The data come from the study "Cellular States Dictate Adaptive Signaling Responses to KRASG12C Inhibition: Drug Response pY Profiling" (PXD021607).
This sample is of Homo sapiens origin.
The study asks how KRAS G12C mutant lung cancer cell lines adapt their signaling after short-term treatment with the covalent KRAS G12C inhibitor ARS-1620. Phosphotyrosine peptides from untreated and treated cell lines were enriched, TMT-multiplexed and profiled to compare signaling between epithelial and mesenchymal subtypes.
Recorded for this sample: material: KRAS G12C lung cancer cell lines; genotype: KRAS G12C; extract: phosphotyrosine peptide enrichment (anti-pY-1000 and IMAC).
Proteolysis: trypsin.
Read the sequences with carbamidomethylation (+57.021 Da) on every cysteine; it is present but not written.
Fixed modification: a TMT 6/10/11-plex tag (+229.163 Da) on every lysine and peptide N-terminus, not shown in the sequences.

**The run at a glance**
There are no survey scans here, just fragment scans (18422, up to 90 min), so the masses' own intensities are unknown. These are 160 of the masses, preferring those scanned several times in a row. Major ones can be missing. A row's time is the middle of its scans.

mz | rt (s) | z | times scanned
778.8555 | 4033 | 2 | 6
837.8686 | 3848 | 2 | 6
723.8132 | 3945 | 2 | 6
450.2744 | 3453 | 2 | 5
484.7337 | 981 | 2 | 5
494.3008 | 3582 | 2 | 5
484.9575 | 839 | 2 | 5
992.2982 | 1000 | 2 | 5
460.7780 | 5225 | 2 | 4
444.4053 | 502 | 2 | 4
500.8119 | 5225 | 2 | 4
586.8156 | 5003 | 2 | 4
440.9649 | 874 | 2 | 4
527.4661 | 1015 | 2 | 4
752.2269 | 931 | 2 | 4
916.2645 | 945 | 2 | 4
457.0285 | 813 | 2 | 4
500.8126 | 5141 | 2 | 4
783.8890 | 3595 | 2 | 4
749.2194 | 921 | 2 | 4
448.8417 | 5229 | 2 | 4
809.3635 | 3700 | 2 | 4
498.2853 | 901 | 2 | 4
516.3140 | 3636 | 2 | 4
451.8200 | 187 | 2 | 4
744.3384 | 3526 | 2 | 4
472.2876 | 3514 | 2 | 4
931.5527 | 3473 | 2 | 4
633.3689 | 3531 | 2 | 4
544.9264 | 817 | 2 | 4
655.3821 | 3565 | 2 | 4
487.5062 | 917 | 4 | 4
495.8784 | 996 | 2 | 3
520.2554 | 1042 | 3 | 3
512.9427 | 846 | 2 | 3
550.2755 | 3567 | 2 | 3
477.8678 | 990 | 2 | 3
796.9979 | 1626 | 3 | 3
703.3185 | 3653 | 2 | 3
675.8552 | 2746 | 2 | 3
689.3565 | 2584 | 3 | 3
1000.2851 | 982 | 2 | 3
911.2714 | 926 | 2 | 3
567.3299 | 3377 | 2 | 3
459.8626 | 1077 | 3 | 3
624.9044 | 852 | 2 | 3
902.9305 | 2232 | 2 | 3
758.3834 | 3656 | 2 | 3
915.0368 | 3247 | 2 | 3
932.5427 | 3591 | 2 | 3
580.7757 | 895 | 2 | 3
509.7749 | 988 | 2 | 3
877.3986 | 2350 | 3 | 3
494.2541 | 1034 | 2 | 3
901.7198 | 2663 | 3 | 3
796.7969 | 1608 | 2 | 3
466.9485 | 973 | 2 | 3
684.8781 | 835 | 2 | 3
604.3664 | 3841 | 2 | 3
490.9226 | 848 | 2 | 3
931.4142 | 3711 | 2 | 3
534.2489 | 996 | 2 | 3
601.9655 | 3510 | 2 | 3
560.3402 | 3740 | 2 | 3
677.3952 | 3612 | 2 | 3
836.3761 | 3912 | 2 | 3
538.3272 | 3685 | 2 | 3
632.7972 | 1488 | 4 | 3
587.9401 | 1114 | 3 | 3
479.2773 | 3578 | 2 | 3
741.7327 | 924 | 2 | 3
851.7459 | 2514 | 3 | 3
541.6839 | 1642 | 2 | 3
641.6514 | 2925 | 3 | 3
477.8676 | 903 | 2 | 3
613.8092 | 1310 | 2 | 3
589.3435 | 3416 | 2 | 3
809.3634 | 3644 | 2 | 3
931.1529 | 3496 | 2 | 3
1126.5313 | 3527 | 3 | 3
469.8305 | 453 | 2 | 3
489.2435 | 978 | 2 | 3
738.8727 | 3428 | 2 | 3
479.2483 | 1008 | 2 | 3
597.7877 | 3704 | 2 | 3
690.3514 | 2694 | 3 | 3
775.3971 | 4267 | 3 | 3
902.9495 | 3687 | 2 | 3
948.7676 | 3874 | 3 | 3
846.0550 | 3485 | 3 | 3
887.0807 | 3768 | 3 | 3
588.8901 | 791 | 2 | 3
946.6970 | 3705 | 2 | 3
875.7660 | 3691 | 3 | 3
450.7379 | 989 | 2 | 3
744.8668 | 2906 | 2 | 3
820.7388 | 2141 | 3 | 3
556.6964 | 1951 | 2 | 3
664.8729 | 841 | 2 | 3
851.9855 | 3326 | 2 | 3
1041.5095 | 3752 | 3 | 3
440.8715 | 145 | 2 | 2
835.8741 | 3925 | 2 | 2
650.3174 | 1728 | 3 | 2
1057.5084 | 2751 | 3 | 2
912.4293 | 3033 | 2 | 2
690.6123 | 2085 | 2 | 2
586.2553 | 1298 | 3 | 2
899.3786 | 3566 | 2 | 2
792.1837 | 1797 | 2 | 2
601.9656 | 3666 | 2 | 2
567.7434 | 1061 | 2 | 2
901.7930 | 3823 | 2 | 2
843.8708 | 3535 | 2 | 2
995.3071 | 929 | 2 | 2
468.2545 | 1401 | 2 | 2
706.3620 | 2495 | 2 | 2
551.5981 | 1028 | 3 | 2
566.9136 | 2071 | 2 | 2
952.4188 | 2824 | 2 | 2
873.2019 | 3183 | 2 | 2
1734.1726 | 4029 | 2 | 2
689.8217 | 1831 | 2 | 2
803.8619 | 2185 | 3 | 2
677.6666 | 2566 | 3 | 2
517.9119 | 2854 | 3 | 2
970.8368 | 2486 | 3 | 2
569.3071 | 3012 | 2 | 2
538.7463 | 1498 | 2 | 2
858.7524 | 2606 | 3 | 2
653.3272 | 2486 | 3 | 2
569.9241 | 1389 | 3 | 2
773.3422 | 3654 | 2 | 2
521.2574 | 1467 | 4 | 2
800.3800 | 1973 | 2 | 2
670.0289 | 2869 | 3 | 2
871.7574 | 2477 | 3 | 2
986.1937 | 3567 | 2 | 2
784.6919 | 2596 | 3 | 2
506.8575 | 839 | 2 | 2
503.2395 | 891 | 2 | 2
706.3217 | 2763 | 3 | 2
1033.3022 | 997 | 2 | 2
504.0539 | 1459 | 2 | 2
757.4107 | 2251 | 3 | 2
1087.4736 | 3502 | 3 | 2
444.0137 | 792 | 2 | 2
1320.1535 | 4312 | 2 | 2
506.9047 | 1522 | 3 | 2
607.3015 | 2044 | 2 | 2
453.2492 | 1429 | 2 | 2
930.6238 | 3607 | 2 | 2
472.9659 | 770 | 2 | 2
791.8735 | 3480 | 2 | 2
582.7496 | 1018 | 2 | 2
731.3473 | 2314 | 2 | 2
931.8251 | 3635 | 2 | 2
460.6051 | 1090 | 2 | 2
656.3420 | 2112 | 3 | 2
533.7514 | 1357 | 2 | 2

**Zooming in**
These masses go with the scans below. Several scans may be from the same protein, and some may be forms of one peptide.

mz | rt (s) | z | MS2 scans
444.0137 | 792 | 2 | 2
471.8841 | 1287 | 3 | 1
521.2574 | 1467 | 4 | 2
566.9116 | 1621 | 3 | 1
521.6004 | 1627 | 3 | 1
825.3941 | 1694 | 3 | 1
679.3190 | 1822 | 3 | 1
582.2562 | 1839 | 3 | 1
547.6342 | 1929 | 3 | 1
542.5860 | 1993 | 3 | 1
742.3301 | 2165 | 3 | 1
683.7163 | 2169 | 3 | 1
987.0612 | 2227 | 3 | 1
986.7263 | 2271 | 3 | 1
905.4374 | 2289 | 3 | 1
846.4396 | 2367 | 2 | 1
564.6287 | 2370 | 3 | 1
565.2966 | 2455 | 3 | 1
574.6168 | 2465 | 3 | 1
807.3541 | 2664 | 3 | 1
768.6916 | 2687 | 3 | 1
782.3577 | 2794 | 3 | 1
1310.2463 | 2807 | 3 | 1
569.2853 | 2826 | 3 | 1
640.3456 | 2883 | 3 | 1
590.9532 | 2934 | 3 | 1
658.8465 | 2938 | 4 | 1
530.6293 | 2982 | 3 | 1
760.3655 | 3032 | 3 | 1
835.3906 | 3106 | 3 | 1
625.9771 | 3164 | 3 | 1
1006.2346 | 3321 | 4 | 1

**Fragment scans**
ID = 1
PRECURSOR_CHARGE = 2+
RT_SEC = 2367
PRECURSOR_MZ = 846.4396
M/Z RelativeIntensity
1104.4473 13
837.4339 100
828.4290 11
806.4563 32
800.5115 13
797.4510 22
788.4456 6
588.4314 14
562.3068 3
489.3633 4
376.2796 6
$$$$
Best hit: SSGTSY(ph)PDVLK
Match probability: 90%
Alternative assignments: SSGTS(ph)YPDVLK 5%
Too few site-determining ions to place the modification firmly.
Peak annotations, assuming the first:
y1: 376.28
y2: 489.36
b4: 562.31
y3: 588.43
precursor-H3PO4^2+: 797.45
y5: 800.51
precursor-H2O^2+: 837.43
b8: 1104.45

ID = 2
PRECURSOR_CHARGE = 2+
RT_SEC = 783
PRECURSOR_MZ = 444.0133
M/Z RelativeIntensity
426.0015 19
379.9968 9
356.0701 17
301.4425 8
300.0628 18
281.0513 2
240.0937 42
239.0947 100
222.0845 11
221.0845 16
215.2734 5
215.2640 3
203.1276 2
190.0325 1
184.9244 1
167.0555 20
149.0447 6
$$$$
Best hit: none found

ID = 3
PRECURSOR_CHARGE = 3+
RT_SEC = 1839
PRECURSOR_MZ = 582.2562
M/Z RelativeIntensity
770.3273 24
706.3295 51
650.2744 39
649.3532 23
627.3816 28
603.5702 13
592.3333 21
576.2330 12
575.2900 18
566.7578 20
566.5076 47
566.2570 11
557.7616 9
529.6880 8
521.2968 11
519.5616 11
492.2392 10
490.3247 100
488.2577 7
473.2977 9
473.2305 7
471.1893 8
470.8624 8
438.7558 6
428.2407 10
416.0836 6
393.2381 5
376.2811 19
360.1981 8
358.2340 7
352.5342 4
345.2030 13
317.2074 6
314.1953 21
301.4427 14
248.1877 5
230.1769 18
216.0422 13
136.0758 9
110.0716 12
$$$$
Best hit: QYAGYDY(ph)SQQGR
Match probability: 50%
Alternative assignments: QYAGY(ph)DYSQQGR 45%
Too few site-determining ions to place the modification firmly.
Peak annotations, assuming the first:
immonium Y: 136.08
immonium Y(ph): 216.04
b1: 358.23
y3: 360.20
y4: 488.26
b2: 521.30
y5: 575.29
b3: 592.33
b4: 649.35

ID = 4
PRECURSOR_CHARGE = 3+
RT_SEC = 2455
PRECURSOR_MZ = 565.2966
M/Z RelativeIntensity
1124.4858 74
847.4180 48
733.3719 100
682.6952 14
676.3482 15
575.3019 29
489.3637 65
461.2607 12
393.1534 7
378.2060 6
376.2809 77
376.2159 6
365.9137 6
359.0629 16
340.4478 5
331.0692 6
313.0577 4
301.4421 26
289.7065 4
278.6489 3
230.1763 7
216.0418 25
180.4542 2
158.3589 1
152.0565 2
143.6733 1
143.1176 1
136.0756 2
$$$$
Best hit: SGSNTGLDY(ph)IK via the M+1 peak
Match probability: 99%
Peak annotations:
immonium Y: 136.08
immonium Y(ph): 216.04
internal DY(ph)-CO: 331.07
internal DY(ph): 359.06
y1: 376.28
b3: 461.26
y2: 489.36
b4: 575.30
b5: 676.35
b6: 733.37
y4: 847.42

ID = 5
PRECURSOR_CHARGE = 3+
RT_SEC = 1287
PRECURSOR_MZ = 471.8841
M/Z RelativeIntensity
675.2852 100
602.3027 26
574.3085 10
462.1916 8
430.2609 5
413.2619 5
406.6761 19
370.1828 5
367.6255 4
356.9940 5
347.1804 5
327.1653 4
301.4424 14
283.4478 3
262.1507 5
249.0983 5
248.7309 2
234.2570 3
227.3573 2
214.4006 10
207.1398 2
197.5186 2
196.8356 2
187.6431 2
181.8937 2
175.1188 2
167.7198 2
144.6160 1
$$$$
Best hit: QDEHGY(ph)ISR
Match probability: 85%
Peak annotations:
y1: 175.12
y2: 262.15
b4^2+: 370.18
y6^2+: 406.68
y7-H2O^2+: 462.19
a3: 574.31
b3: 602.30
y5: 675.29

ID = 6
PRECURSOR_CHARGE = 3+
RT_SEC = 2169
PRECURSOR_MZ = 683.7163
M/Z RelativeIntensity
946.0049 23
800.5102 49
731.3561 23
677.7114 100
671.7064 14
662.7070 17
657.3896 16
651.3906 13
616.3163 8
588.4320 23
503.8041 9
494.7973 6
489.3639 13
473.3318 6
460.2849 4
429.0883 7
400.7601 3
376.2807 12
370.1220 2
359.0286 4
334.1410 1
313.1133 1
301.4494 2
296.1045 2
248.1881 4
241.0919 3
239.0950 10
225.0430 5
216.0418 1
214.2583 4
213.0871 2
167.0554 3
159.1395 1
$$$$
Compared with scan 1, the neutral mass is about 357.26 Da heavier. Recurring here: scan 1's y1, y2, y3 and y5.
Best hit: KSSGTSY(ph)PDVLK
Match probability: 85%
Alternative assignments: KSSGTS(ph)YPDVLK 10%
Too few site-determining ions to place the modification firmly.
Peak annotations, assuming the first:
internal PD: 213.09
immonium Y(ph): 216.04
y1: 376.28
y5^2+: 400.76
b5^2+: 460.28
y2: 489.36
b6-H2O^2+: 494.80
b6^2+: 503.80
y3: 588.43
y8^2+: 616.32
precursor-H2O^3+: 677.71
b9^2+: 731.36
y5: 800.51

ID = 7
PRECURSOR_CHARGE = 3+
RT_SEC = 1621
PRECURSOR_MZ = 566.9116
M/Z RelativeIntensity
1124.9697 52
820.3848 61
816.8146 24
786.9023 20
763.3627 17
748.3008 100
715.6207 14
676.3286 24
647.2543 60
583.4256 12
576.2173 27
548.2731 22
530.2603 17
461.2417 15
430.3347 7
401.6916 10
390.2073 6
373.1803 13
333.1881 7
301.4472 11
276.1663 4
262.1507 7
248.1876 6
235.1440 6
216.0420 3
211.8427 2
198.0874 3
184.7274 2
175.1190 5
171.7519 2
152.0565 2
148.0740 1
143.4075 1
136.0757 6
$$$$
Best hit: CASQSGMTAY(ph)GTR
Match probability: 99%
Peak annotations:
immonium Y: 136.08
y1: 175.12
immonium Y(ph): 216.04
y2: 276.17
y3: 333.19
b2: 461.24
b3-H2O: 530.26
b3: 548.27
y4: 576.22
y5: 647.25
b4: 676.33
y6: 748.30
b5: 763.36
b6: 820.38

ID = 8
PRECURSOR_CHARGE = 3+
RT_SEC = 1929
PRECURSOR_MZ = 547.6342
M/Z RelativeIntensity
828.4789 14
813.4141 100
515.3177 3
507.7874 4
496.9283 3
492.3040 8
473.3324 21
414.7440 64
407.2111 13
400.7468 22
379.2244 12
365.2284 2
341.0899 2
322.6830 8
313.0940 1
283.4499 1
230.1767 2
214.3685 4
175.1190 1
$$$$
Best hit: REELAPY(ph)PK
Match probability: 99%
Peak annotations:
internal PY(ph)-CO: 313.09
b3^2+: 322.68
internal PY(ph): 341.09
b4^2+: 379.22
y4^2+: 407.21
b5^2+: 414.74
y2: 473.33
b2: 515.32
y4: 813.41
b5: 828.48

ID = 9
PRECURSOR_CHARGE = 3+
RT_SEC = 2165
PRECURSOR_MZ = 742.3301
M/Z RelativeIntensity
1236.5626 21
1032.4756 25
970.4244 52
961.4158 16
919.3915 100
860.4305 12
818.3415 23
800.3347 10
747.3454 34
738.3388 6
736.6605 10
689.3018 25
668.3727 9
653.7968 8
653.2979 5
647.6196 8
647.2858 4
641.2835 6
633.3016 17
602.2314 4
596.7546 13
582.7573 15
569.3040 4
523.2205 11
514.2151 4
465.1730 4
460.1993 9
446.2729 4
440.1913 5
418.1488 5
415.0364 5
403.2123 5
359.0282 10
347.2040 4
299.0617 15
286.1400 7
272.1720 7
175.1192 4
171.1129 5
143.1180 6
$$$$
Best hit: unassigned

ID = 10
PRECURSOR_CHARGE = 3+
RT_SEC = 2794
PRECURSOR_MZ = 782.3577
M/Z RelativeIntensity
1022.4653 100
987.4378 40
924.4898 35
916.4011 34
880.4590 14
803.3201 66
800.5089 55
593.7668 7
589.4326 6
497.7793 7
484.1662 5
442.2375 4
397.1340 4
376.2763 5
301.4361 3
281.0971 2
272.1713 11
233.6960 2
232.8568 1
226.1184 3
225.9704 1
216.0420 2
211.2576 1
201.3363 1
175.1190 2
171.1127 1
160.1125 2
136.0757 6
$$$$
Best hit: GSEGY(ph)LAATYPTVGQTS(ph)PR via the M+1 peak
Match probability: 70%
Alternative assignments: GSEGY(ph)LAATYPTVGQT(ph)SPR via the M+1 peak 20%
Too few site-determining ions to place the modification firmly.
Peak annotations, assuming the first:
immonium Y: 136.08
y1: 175.12
immonium Y(ph): 216.04
y2: 272.17
y4-H3PO4: 442.24
b5: 803.32
b6: 916.40
y9-H3PO4: 924.49
b7: 987.44
y9: 1022.47

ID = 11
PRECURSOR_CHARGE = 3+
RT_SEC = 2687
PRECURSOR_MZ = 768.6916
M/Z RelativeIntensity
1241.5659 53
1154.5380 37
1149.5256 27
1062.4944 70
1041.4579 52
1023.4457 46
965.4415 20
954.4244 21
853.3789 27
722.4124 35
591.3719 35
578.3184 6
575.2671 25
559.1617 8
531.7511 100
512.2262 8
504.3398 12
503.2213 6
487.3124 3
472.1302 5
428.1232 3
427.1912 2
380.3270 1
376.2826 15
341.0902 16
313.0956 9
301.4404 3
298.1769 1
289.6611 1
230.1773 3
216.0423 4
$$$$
Best hit: FSNCDTSLSPY(ph)MSQK via the M+1 peak
Match probability: 99%
Peak annotations:
immonium Y(ph): 216.04
internal LSP: 298.18
internal PY(ph)-CO: 313.10
internal PY(ph): 341.09
y1: 376.28
internal SPY(ph): 428.12
internal PY(ph)M: 472.13
y2-NH3: 487.31
y2: 504.34
y6^2+: 531.75
internal SPY(ph)M: 559.16
y7^2+: 575.27
b3: 578.32
y3: 591.37
y4: 722.41
b5: 853.38
b6: 954.42
y5: 965.44
b7-H2O: 1023.45
b7: 1041.46
y6: 1062.49
y7: 1149.53
b8: 1154.54
b9: 1241.57

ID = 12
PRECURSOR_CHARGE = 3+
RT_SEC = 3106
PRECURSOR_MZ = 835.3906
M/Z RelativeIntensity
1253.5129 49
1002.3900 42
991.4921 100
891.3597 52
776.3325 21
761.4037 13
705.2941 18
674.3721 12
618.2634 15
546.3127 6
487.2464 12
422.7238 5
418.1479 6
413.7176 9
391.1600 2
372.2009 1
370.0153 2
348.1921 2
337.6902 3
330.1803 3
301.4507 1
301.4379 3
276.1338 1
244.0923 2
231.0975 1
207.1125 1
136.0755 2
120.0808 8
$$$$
Best hit: TTNQSTEFLSFQDASSLY(ph)R
Match probability: 99%
Peak annotations:
immonium F: 120.08
immonium Y: 136.08
internal TE: 231.10
internal QD: 244.09
internal FQ: 276.13
internal FLS-H2O: 330.18
internal FLS: 348.19
internal FQD: 391.16
y2: 418.15
b3: 546.31
y4: 618.26
b4: 674.37
y5: 705.29
b5: 761.40
y6: 776.33
y7: 891.36
b7: 991.49
y8-NH3: 1002.39
y10: 1253.51

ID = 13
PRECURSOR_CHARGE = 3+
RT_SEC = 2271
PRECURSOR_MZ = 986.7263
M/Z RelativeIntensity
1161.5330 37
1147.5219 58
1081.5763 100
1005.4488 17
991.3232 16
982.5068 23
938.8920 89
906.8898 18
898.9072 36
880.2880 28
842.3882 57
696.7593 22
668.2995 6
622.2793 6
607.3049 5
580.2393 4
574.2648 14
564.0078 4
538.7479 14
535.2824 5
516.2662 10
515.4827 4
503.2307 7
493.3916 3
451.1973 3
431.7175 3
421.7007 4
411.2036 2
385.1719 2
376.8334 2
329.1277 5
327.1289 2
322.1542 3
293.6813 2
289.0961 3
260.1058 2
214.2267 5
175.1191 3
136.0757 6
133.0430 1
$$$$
Best hit: DGGGPGGDYAAMGACPASEQGY(ph)EEM(ox)R
Match probability: 90%
Peak annotations:
immonium C(cam): 133.04
immonium Y: 136.08
y1: 175.12
internal AMG: 260.11
internal GAC: 289.10
y2: 322.15
internal PGGD: 327.13
internal ACP: 329.13
internal PASE: 385.17
y3: 451.20
b4: 516.27
y4: 580.24
y11^2+: 696.76
b8: 842.39
y6: 880.29
y7-NH3: 991.32
b9: 1005.45
b11: 1147.52

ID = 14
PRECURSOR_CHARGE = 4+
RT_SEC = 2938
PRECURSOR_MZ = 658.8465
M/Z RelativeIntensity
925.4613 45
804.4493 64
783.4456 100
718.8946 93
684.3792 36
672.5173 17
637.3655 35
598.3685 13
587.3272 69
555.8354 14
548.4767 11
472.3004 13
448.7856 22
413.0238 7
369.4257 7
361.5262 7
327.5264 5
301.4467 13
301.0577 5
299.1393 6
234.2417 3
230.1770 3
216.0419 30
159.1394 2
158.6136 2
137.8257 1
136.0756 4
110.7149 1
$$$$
Best hit: IEDPVY(ph)GIYYVDHINRK
Match probability: 85%
Alternative assignments: IEDPVYGIY(ph)YVDHINRK 10%
Too few site-determining ions to place the modification firmly.
Peak annotations, assuming the first:
immonium Y: 136.08
immonium Y(ph): 216.04
internal Y(ph)G: 301.06
y5^2+: 448.79
b2: 472.30
y7^2+: 555.84
b3: 587.33
y8^2+: 637.37
b4: 684.38
y9^2+: 718.89
b5: 783.45
y12^2+: 925.46

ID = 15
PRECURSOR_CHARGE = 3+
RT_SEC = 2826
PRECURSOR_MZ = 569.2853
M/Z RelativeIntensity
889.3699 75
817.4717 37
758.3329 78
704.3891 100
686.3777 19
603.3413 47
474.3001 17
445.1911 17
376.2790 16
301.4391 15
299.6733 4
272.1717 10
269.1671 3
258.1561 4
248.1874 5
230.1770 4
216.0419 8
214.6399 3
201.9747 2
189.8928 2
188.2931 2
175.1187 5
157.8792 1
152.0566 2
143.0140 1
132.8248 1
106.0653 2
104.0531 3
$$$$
Best hit: LMETLMY(ph)SRPR
Match probability: 98%
Peak annotations:
immonium M: 104.05
y1: 175.12
y3^2+: 214.64
immonium Y(ph): 216.04
y4^2+: 258.16
y2: 272.17
y6^2+: 445.19
b2: 474.30
b3: 603.34
b4-H2O: 686.38
b4: 704.39
y5: 758.33
b5: 817.47
y6: 889.37

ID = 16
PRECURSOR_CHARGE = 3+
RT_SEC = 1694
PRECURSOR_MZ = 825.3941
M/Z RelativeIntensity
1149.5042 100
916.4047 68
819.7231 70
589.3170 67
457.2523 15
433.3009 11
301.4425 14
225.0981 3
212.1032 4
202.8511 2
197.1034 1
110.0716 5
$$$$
Best hit: GSSQPNLSTSHSEQEY(ph)GK
Match probability: 60%
Peak annotations:
immonium H: 110.07
internal SH-CO: 197.10
internal PN: 212.10
internal SH: 225.10
y2: 433.30
b4: 589.32
precursor-NH3^3+: 819.72
y5-NH3: 916.40
y7: 1149.50

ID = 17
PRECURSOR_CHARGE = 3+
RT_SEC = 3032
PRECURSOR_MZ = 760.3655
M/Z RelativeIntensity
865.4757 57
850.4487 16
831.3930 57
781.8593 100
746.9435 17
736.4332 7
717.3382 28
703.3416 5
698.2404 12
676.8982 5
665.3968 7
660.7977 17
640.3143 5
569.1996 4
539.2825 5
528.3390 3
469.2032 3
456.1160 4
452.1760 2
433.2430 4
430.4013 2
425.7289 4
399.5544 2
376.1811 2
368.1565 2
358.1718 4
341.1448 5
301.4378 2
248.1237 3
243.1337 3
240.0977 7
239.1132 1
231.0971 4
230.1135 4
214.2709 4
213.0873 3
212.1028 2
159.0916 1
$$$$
Best hit: ANLHAEPDY(ph)LEVLEQQT
Match probability: 99%
Peak annotations:
internal PD: 213.09
y2-H2O: 230.11
y2-NH3: 231.10
internal LE: 243.13
y2: 248.12
y3-H2O: 358.17
y3: 376.18
b6^2+: 433.24
internal PDY(ph): 456.12
b3: 528.34
b8^2+: 539.28
internal PDY(ph)L: 569.20
b9^2+: 660.80
b4: 665.40
b10^2+: 717.34
b5: 736.43
b11^2+: 781.86
b12^2+: 831.39
b6: 865.48

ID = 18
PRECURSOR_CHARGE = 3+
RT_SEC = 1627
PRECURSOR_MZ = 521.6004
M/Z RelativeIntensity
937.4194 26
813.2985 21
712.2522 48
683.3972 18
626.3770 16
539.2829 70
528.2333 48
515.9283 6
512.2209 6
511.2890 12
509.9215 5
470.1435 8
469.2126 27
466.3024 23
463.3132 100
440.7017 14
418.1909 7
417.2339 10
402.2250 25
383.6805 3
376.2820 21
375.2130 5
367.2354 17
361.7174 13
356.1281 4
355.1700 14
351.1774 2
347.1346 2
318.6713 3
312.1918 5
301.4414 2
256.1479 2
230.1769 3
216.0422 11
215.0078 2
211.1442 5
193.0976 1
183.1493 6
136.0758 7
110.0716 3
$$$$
Best hit: HVY(ph)GNGYSK
Match probability: 99%
Peak annotations:
immonium H: 110.07
immonium Y: 136.08
immonium Y(ph): 216.04
b3^2+: 355.17
b1: 367.24
y1: 376.28
b4^2+: 383.68
b5^2+: 440.70
y2: 463.31
b2: 466.30
b6^2+: 469.21
precursor-NH3^3+: 515.93
y3: 626.38
y4: 683.40
b6: 937.42

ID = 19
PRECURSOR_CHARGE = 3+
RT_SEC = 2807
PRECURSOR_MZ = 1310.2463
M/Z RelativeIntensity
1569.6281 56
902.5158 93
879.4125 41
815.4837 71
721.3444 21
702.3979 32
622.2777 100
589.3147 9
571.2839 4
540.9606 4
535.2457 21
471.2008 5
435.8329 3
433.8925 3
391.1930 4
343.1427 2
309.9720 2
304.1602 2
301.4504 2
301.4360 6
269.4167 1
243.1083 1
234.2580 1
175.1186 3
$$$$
Best hit: GSQSLLSPSSGY(ph)MPMNQGNLGESCQESAVSGSSER via the M+1 peak
Match probability: 45%
Alternative assignments: GSQSLLSPS(ph)SGYMPMNQGNLGESCQESAVSGSSER via the M+1 peak 20%; GSQSLLSPSS(ph)GYMPMNQGNLGESCQESAVSGSSER via the M+1 peak 20%
Too few site-determining ions to place the modification firmly.
Peak annotations, assuming the first:
y1: 175.12
internal NQ: 243.11
y2: 304.16
internal PMN: 343.14
y3: 391.19
internal PMNQ: 471.20
y5: 535.25
b4: 589.31
y6: 622.28
b5: 702.40
y7: 721.34
b6: 815.48
y9: 879.41
b7: 902.52
y15: 1569.63

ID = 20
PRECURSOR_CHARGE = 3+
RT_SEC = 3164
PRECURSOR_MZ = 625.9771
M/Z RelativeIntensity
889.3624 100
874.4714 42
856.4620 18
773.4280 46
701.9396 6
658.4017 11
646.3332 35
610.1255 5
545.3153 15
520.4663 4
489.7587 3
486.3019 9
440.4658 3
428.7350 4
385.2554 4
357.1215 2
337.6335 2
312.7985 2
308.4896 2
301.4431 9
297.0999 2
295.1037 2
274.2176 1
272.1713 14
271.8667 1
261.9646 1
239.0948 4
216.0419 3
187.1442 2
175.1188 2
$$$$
Best hit: VSELDTIY(ph)CTLPR
Match probability: 99%
Peak annotations:
y1: 175.12
immonium Y(ph): 216.04
y2: 272.17
internal IY(ph): 357.12
y3: 385.26
y4: 486.30
b3: 545.32
y5: 646.33
b4: 658.40
b5: 773.43
b6-H2O: 856.46
b6: 874.47
y6: 889.36

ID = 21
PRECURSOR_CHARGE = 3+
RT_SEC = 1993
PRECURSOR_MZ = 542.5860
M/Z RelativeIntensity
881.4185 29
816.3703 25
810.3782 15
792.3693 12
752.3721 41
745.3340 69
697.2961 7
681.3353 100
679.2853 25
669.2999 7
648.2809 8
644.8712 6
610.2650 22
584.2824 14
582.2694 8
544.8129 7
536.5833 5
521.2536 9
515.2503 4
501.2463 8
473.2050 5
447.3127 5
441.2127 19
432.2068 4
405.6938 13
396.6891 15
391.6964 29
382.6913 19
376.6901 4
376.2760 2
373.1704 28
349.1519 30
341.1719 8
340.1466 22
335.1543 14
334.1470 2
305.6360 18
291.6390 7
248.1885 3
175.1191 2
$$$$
Best hit: Y(ph)HSLAPM(ox)YYR
Match probability: 99%
Peak annotations:
y1: 175.12
b2^2+: 305.64
b3-H2O^2+: 340.15
y5-CH4SO^2+: 341.17
b3^2+: 349.15
y5^2+: 373.17
b4-H2O^2+: 396.69
b4^2+: 405.69
b5-H2O^2+: 432.21
b5^2+: 441.21
b1: 473.21
y3: 501.25
precursor-CH4SO^3+: 521.25
precursor-H2O^3+: 536.58
a2: 582.27
y4-CH4SO: 584.28
b2: 610.27
y4: 648.28
a3: 669.30
b3-H2O: 679.29
y5-CH4SO: 681.34
b3: 697.30
y5: 745.33
y6-CH4SO: 752.37
b4-H2O: 792.37
b4: 810.38
y6: 816.37
b5: 881.42

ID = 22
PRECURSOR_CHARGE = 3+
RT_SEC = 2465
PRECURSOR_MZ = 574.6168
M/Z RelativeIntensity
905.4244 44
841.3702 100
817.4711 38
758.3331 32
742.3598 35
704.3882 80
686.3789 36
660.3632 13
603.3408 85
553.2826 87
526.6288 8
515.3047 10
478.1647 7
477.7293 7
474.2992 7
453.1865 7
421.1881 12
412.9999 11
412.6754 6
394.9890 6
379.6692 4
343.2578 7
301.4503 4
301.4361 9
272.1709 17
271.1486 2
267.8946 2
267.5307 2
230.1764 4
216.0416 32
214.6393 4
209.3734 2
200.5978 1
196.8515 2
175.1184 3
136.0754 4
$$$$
Relative to scan 15, this peptide measures about 15.99 Da heavier. Recurring here: that scan's b2, b3, b4, b5, y1, y2, y3^2+ and y5. Shifted by that mass, divided by the ion's charge: scan 15's y6^2+ to 453.19.
Best hit: LMETLM(ox)Y(ph)SRPR
Match probability: 95%
Peak annotations:
immonium Y: 136.08
y1: 175.12
y3^2+: 214.64
immonium Y(ph): 216.04
y2: 272.17
b1: 343.26
y5^2+: 379.67
y6-CH4SO^2+: 421.19
y6^2+: 453.19
b2: 474.30
y4: 515.30
precursor-CH4SO^3+: 553.28
b3: 603.34
b4-H2O: 686.38
b4: 704.39
y5: 758.33
b5: 817.47
y6-CH4SO: 841.37

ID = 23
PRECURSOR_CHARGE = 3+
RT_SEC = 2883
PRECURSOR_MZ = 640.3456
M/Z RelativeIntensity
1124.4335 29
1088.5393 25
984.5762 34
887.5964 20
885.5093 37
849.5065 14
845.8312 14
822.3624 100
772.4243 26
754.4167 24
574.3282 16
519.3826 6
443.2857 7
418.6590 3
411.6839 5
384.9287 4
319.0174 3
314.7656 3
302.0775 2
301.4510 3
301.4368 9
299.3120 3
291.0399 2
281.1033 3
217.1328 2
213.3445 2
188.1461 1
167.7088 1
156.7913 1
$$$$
Best hit: NVMPTLVIPAHY(ph)VR
Match probability: 90%
Peak annotations:
y6^2+: 411.68
b2: 443.29
b3: 574.33
b5-H2O: 754.42
b5: 772.42
y6: 822.36
b6: 885.51
b7: 984.58

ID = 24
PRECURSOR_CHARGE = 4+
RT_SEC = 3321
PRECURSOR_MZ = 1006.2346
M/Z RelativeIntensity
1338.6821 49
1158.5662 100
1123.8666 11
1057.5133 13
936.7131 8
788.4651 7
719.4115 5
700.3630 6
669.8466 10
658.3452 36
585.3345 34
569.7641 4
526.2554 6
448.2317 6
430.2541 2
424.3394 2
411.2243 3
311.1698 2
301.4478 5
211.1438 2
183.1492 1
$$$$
Best hit: AEPMPSASSAPPASSLY(ph)SSPVNSSAPLAEDIDPELAR via the M+1 peak
Match probability: 30%
Alternative assignments: AEPMPSASSAPPASSLYSS(ph)PVNSSAPLAEDIDPELAR via the M+1 peak 15%
Too few site-determining ions to place the modification firmly.
Peak annotations, assuming the first:
internal PL-CO: 183.15
internal PL: 211.14
internal PVN: 311.17
internal PLAE: 411.22
b2: 430.25
y5: 585.33
b4: 658.35
y12^2+: 669.85
y6: 700.36
y9: 1057.51
b10: 1158.57
y12: 1338.68

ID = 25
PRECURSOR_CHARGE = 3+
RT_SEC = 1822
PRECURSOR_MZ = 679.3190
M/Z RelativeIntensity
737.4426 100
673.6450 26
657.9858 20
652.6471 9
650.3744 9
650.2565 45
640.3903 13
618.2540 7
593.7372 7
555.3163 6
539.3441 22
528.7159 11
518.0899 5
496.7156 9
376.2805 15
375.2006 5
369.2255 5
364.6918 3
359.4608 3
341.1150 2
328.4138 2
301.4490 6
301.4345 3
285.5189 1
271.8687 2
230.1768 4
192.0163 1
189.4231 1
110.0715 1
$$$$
Best hit: M(ox)QNHGY(ph)ENPTYK
Match probability: 90%
Peak annotations:
immonium H: 110.07
y4^2+: 369.23
y1: 376.28
b6^2+: 528.72
y2: 539.34
b3-CH4SO: 555.32
y3: 640.39
b8^2+: 650.26
precursor-CH4SO^3+: 657.99
precursor-NH3^3+: 673.65
y4: 737.44

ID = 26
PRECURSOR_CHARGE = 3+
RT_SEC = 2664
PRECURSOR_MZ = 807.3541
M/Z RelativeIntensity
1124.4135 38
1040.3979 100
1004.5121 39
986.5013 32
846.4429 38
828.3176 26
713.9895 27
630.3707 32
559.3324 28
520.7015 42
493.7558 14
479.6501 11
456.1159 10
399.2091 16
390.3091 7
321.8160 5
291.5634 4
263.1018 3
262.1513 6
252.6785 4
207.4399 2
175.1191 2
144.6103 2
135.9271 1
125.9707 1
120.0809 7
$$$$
Best hit: SLEATDSAFDNPDY(ph)WHSR
Match probability: 98%
Peak annotations:
immonium F: 120.08
y1: 175.12
y2: 262.15
internal FD: 263.10
y3: 399.21
internal PDY(ph): 456.12
y7^2+: 520.70
b3: 559.33
b4: 630.37
y5: 828.32
b6: 846.44
b8-H2O: 986.50
b8: 1004.51
y7: 1040.40

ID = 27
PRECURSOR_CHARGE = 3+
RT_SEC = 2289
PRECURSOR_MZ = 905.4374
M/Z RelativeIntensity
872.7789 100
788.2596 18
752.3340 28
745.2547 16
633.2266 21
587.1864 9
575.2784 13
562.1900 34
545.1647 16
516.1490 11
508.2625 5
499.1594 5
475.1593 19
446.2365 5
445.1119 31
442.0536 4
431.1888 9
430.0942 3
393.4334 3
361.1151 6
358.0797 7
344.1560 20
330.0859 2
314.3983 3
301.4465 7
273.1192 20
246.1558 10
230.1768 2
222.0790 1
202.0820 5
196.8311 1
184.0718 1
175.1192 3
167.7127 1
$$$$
Best hit: YDEDAKRPY(ph)FTVDEAEAR via the M+1 peak
Match probability: 80%
Alternative assignments: YDEDAKRPYFT(ph)VDEAEAR via the M+1 peak 10%
Too few site-determining ions to place the modification firmly.
Peak annotations, assuming the first:
y1: 175.12
y2: 246.16
y4: 446.24
b2: 508.26
y5: 575.28
b4: 752.33

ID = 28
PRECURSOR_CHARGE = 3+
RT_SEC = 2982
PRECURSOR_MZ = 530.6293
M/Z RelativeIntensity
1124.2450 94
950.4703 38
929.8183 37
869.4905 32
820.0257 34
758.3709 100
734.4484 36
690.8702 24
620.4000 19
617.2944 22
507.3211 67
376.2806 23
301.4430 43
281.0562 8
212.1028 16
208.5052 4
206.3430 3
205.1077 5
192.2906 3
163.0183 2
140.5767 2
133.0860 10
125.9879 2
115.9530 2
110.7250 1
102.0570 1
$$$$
Best hit: YAT(ph)LPNIMK via the M+1 peak
Match probability: 20%
Alternative assignments: Y(ph)ATLPNIMK via the M+1 peak 10%
Too few site-determining ions to place the modification firmly.
Peak annotations, assuming the first:
internal PN: 212.10
y1: 376.28
y2: 507.32
a3: 617.29
y3: 620.40
y4: 734.45
b4: 758.37

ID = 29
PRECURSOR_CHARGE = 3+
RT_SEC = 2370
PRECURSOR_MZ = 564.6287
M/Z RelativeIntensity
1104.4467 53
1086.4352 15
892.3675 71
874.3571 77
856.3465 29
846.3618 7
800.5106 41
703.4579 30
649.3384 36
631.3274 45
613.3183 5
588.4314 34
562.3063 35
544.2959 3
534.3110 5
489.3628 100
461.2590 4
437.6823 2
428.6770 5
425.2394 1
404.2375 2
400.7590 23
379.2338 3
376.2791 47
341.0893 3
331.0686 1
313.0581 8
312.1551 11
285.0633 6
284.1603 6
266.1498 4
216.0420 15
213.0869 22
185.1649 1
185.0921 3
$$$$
Same neutral mass as scan 1, at another charge and at about the same time. Recurring here: that scan's b4, b8, y1, y2, y3 and y5.
Best hit: SSGTSY(ph)PDVLK
Match probability: 99%
Peak annotations:
internal PD-CO: 185.09
internal PD: 213.09
immonium Y(ph): 216.04
internal PDV: 312.16
internal SY(ph)-H2O: 313.06
internal SY(ph): 331.07
internal Y(ph)P: 341.09
y1: 376.28
y5^2+: 400.76
b2: 404.24
internal PDVL: 425.24
b3: 461.26
y2: 489.36
a4: 534.31
b4-H2O: 544.30
b4: 562.31
y3: 588.43
b5-H2O: 631.33
b5: 649.34
y4: 703.46
y5: 800.51
b6-H2O: 874.36
b6: 892.37
b8-H2O: 1086.44
b8: 1104.45

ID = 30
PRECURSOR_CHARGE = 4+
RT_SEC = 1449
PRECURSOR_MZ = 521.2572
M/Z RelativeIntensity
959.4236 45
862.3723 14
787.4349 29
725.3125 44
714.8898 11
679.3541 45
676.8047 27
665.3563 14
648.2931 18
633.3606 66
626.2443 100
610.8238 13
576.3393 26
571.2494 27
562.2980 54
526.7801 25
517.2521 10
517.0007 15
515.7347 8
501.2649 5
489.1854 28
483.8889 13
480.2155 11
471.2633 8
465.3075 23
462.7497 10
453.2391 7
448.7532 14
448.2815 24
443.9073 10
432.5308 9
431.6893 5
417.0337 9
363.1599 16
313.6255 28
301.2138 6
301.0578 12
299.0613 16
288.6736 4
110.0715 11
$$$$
Best hit: AFQGPGHQAPHVHY(ph)AR
Match probability: 99%
Peak annotations:
immonium H: 110.07
y4^2+: 313.63
y5^2+: 363.16
y6^2+: 431.69
y10^3+: 432.53
b11^3+: 453.24
b7^2+: 462.75
y7^2+: 480.22
y12^3+: 483.89
y3: 489.19
y8^2+: 515.73
precursor-NH3^4+: 517.00
precursor-NH3^4+ isotope: 517.25
b8^2+: 526.78
b9^2+: 562.30
y9-NH3^2+: 571.25
b3: 576.34
b10^2+: 610.82
y4: 626.24
b4: 633.36
y10^2+: 648.29
y11^2+: 676.80
b11^2+: 679.35
y5: 725.31
b6: 787.43
y6: 862.37
y7: 959.42

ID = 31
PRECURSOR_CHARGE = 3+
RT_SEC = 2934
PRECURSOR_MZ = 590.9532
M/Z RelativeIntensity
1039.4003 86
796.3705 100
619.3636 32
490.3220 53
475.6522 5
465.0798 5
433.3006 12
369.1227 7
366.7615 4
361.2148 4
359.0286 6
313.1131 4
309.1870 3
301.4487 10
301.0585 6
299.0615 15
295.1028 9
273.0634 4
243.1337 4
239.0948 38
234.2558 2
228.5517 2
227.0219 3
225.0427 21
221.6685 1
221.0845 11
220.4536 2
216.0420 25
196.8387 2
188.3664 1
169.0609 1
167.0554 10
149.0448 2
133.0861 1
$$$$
Best hit: MFCAGY(ph)LEGGK
Match probability: 99%
Peak annotations:
immonium Y(ph): 216.04
internal LE: 243.13
internal GY(ph)-CO: 273.06
internal GY(ph): 301.06
b1: 361.21
y2: 433.30
y3: 490.32
y4: 619.36
b5: 796.37
b6: 1039.40

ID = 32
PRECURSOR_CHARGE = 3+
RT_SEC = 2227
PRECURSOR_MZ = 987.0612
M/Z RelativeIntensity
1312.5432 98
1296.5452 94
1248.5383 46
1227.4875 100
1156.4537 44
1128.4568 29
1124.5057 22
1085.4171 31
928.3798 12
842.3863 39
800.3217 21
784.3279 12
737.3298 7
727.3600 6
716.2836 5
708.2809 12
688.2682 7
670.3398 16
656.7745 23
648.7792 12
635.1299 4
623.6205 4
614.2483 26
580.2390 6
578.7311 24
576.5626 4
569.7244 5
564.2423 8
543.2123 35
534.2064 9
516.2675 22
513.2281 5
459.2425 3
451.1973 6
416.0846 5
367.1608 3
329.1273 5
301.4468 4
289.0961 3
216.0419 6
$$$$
Best hit: DGGGPGGDY(ph)AAMGACPASEQGYEEM(ox)R via the M+1 peak
Match probability: 98%
Peak annotations:
immonium Y(ph): 216.04
internal GAC: 289.10
internal ACP: 329.13
internal GDY(ph): 416.08
y3: 451.20
b3: 459.24
internal PASEQ: 513.23
b4: 516.27
y4: 580.24
y11^2+: 656.77
b6: 670.34
b7: 727.36
y6: 800.32
b8: 842.39
y7: 928.38
b9: 1085.42
a10: 1128.46
b10: 1156.45
b11: 1227.49
y11: 1312.54

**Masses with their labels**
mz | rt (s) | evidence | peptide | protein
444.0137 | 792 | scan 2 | unknown | -
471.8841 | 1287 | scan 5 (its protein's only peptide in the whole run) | QDEHGY(ph)ISR | HSPB1 (rests on one peptide)
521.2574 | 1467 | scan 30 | AFQGPGHQAPHVHY(ph)AR | ERBB3
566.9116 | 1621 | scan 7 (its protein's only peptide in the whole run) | CASQSGMTAY(ph)GTR | CNN2 (rests on one peptide)
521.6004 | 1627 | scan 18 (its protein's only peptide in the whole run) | HVY(ph)GNGYSK | NECTIN1 (rests on one peptide)
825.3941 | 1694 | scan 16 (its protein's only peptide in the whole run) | GSSQPNLSTSHSEQEY(ph)GK (uncertain) | EPN2, if the peptide is right (rests on one peptide)
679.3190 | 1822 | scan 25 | M(ox)QNHGY(ph)ENPTYK | APLP2
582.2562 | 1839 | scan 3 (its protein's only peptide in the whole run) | QYAGYDY(ph)SQQGR (site uncertain) | YIPF5 (rests on one peptide)
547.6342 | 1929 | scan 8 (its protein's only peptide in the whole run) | REELAPY(ph)PK | PQBP1 (rests on one peptide)
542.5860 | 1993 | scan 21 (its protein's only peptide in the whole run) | Y(ph)HSLAPM(ox)YYR | RAB5A (or a close relative) (rests on one peptide)
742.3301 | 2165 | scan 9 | unknown | -
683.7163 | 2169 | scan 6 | KSSGTSY(ph)PDVLK (site uncertain) | PRSS1 of Bos taurus, a contaminant
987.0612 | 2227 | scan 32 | DGGGPGGDY(ph)AAMGACPASEQGYEEM(ox)R via the M+1 peak | ERBB3
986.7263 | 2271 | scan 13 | DGGGPGGDYAAMGACPASEQGY(ph)EEM(ox)R | ERBB3
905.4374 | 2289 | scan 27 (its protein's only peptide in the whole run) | YDEDAKRPY(ph)FTVDEAEAR via the M+1 peak (site uncertain) | NECTIN1 (rests on one peptide)
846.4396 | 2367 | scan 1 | SSGTSY(ph)PDVLK (site uncertain) | PRSS1 of Bos taurus, a contaminant
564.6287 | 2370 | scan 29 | SSGTSY(ph)PDVLK | PRSS1 of Bos taurus, a contaminant
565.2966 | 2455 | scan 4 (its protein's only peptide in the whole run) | SGSNTGLDY(ph)IK via the M+1 peak | HRH1 (rests on one peptide)
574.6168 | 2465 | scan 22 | LMETLM(ox)Y(ph)SRPR | SLITRK6
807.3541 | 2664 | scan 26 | SLEATDSAFDNPDY(ph)WHSR | ERBB3
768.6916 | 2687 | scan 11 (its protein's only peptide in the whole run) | FSNCDTSLSPY(ph)MSQK via the M+1 peak | MAEL (rests on one peptide)
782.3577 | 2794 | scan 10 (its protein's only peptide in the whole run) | GSEGY(ph)LAATYPTVGQTS(ph)PR via the M+1 peak (site uncertain) | NF1 (rests on one peptide)
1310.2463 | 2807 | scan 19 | GSQSLLSPSSGY(ph)MPMNQGNLGESCQESAVSGSSER via the M+1 peak (site uncertain) | ERBB3
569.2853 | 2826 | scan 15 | LMETLMY(ph)SRPR | SLITRK6
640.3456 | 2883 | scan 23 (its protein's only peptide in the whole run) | NVMPTLVIPAHY(ph)VR | FAM171A2 (rests on one peptide)
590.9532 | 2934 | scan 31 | MFCAGY(ph)LEGGK | PRSS1 of Bos taurus, a contaminant
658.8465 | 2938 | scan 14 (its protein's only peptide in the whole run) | IEDPVY(ph)GIYYVDHINRK (site uncertain) | MAGI1 (rests on one peptide)
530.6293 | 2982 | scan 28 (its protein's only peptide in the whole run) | YAT(ph)LPNIMK via the M+1 peak (only a guess) | ETFB, if the peptide is right (rests on one peptide)
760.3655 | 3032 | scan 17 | ANLHAEPDY(ph)LEVLEQQT | SLITRK6
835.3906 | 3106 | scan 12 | TTNQSTEFLSFQDASSLY(ph)R | SLITRK6
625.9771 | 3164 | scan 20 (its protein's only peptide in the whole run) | VSELDTIY(ph)CTLPR | EXPH5 (rests on one peptide)
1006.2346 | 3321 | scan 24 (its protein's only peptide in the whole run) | AEPMPSASSAPPASSLY(ph)SSPVNSSAPLAEDIDPELAR via the M+1 peak (only a guess) | HGS, if the peptide is right (rests on one peptide)

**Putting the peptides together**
- Scans 1, 6, 29 and 31: 3 peptides of Serine protease 1 (PRSS1, P00760, Bos taurus), a common contaminant. These scans cover residues 148-159 and 183-193 of its 246 residues.
- Scans 12, 15, 17 and 22: 3 peptides of SLIT and NTRK-like protein 6 (SLITRK6, Q9H5Y7). These scans cover residues 739-757, 799-809 and 825-841 of its 841 residues.
- Scans 13, 19, 26, 30 and 32: 4 peptides of Receptor tyrosine-protein kinase erbB-3 (ERBB3, P21860). These scans cover residues 1043-1077, 1268-1309 and 1315-1332 of its 1342 residues.
- Scans 18 and 27: 2 peptides of Nectin-1 (NECTIN1, Q15223). These scans cover residues 394-402 and 460-477 of its 517 residues.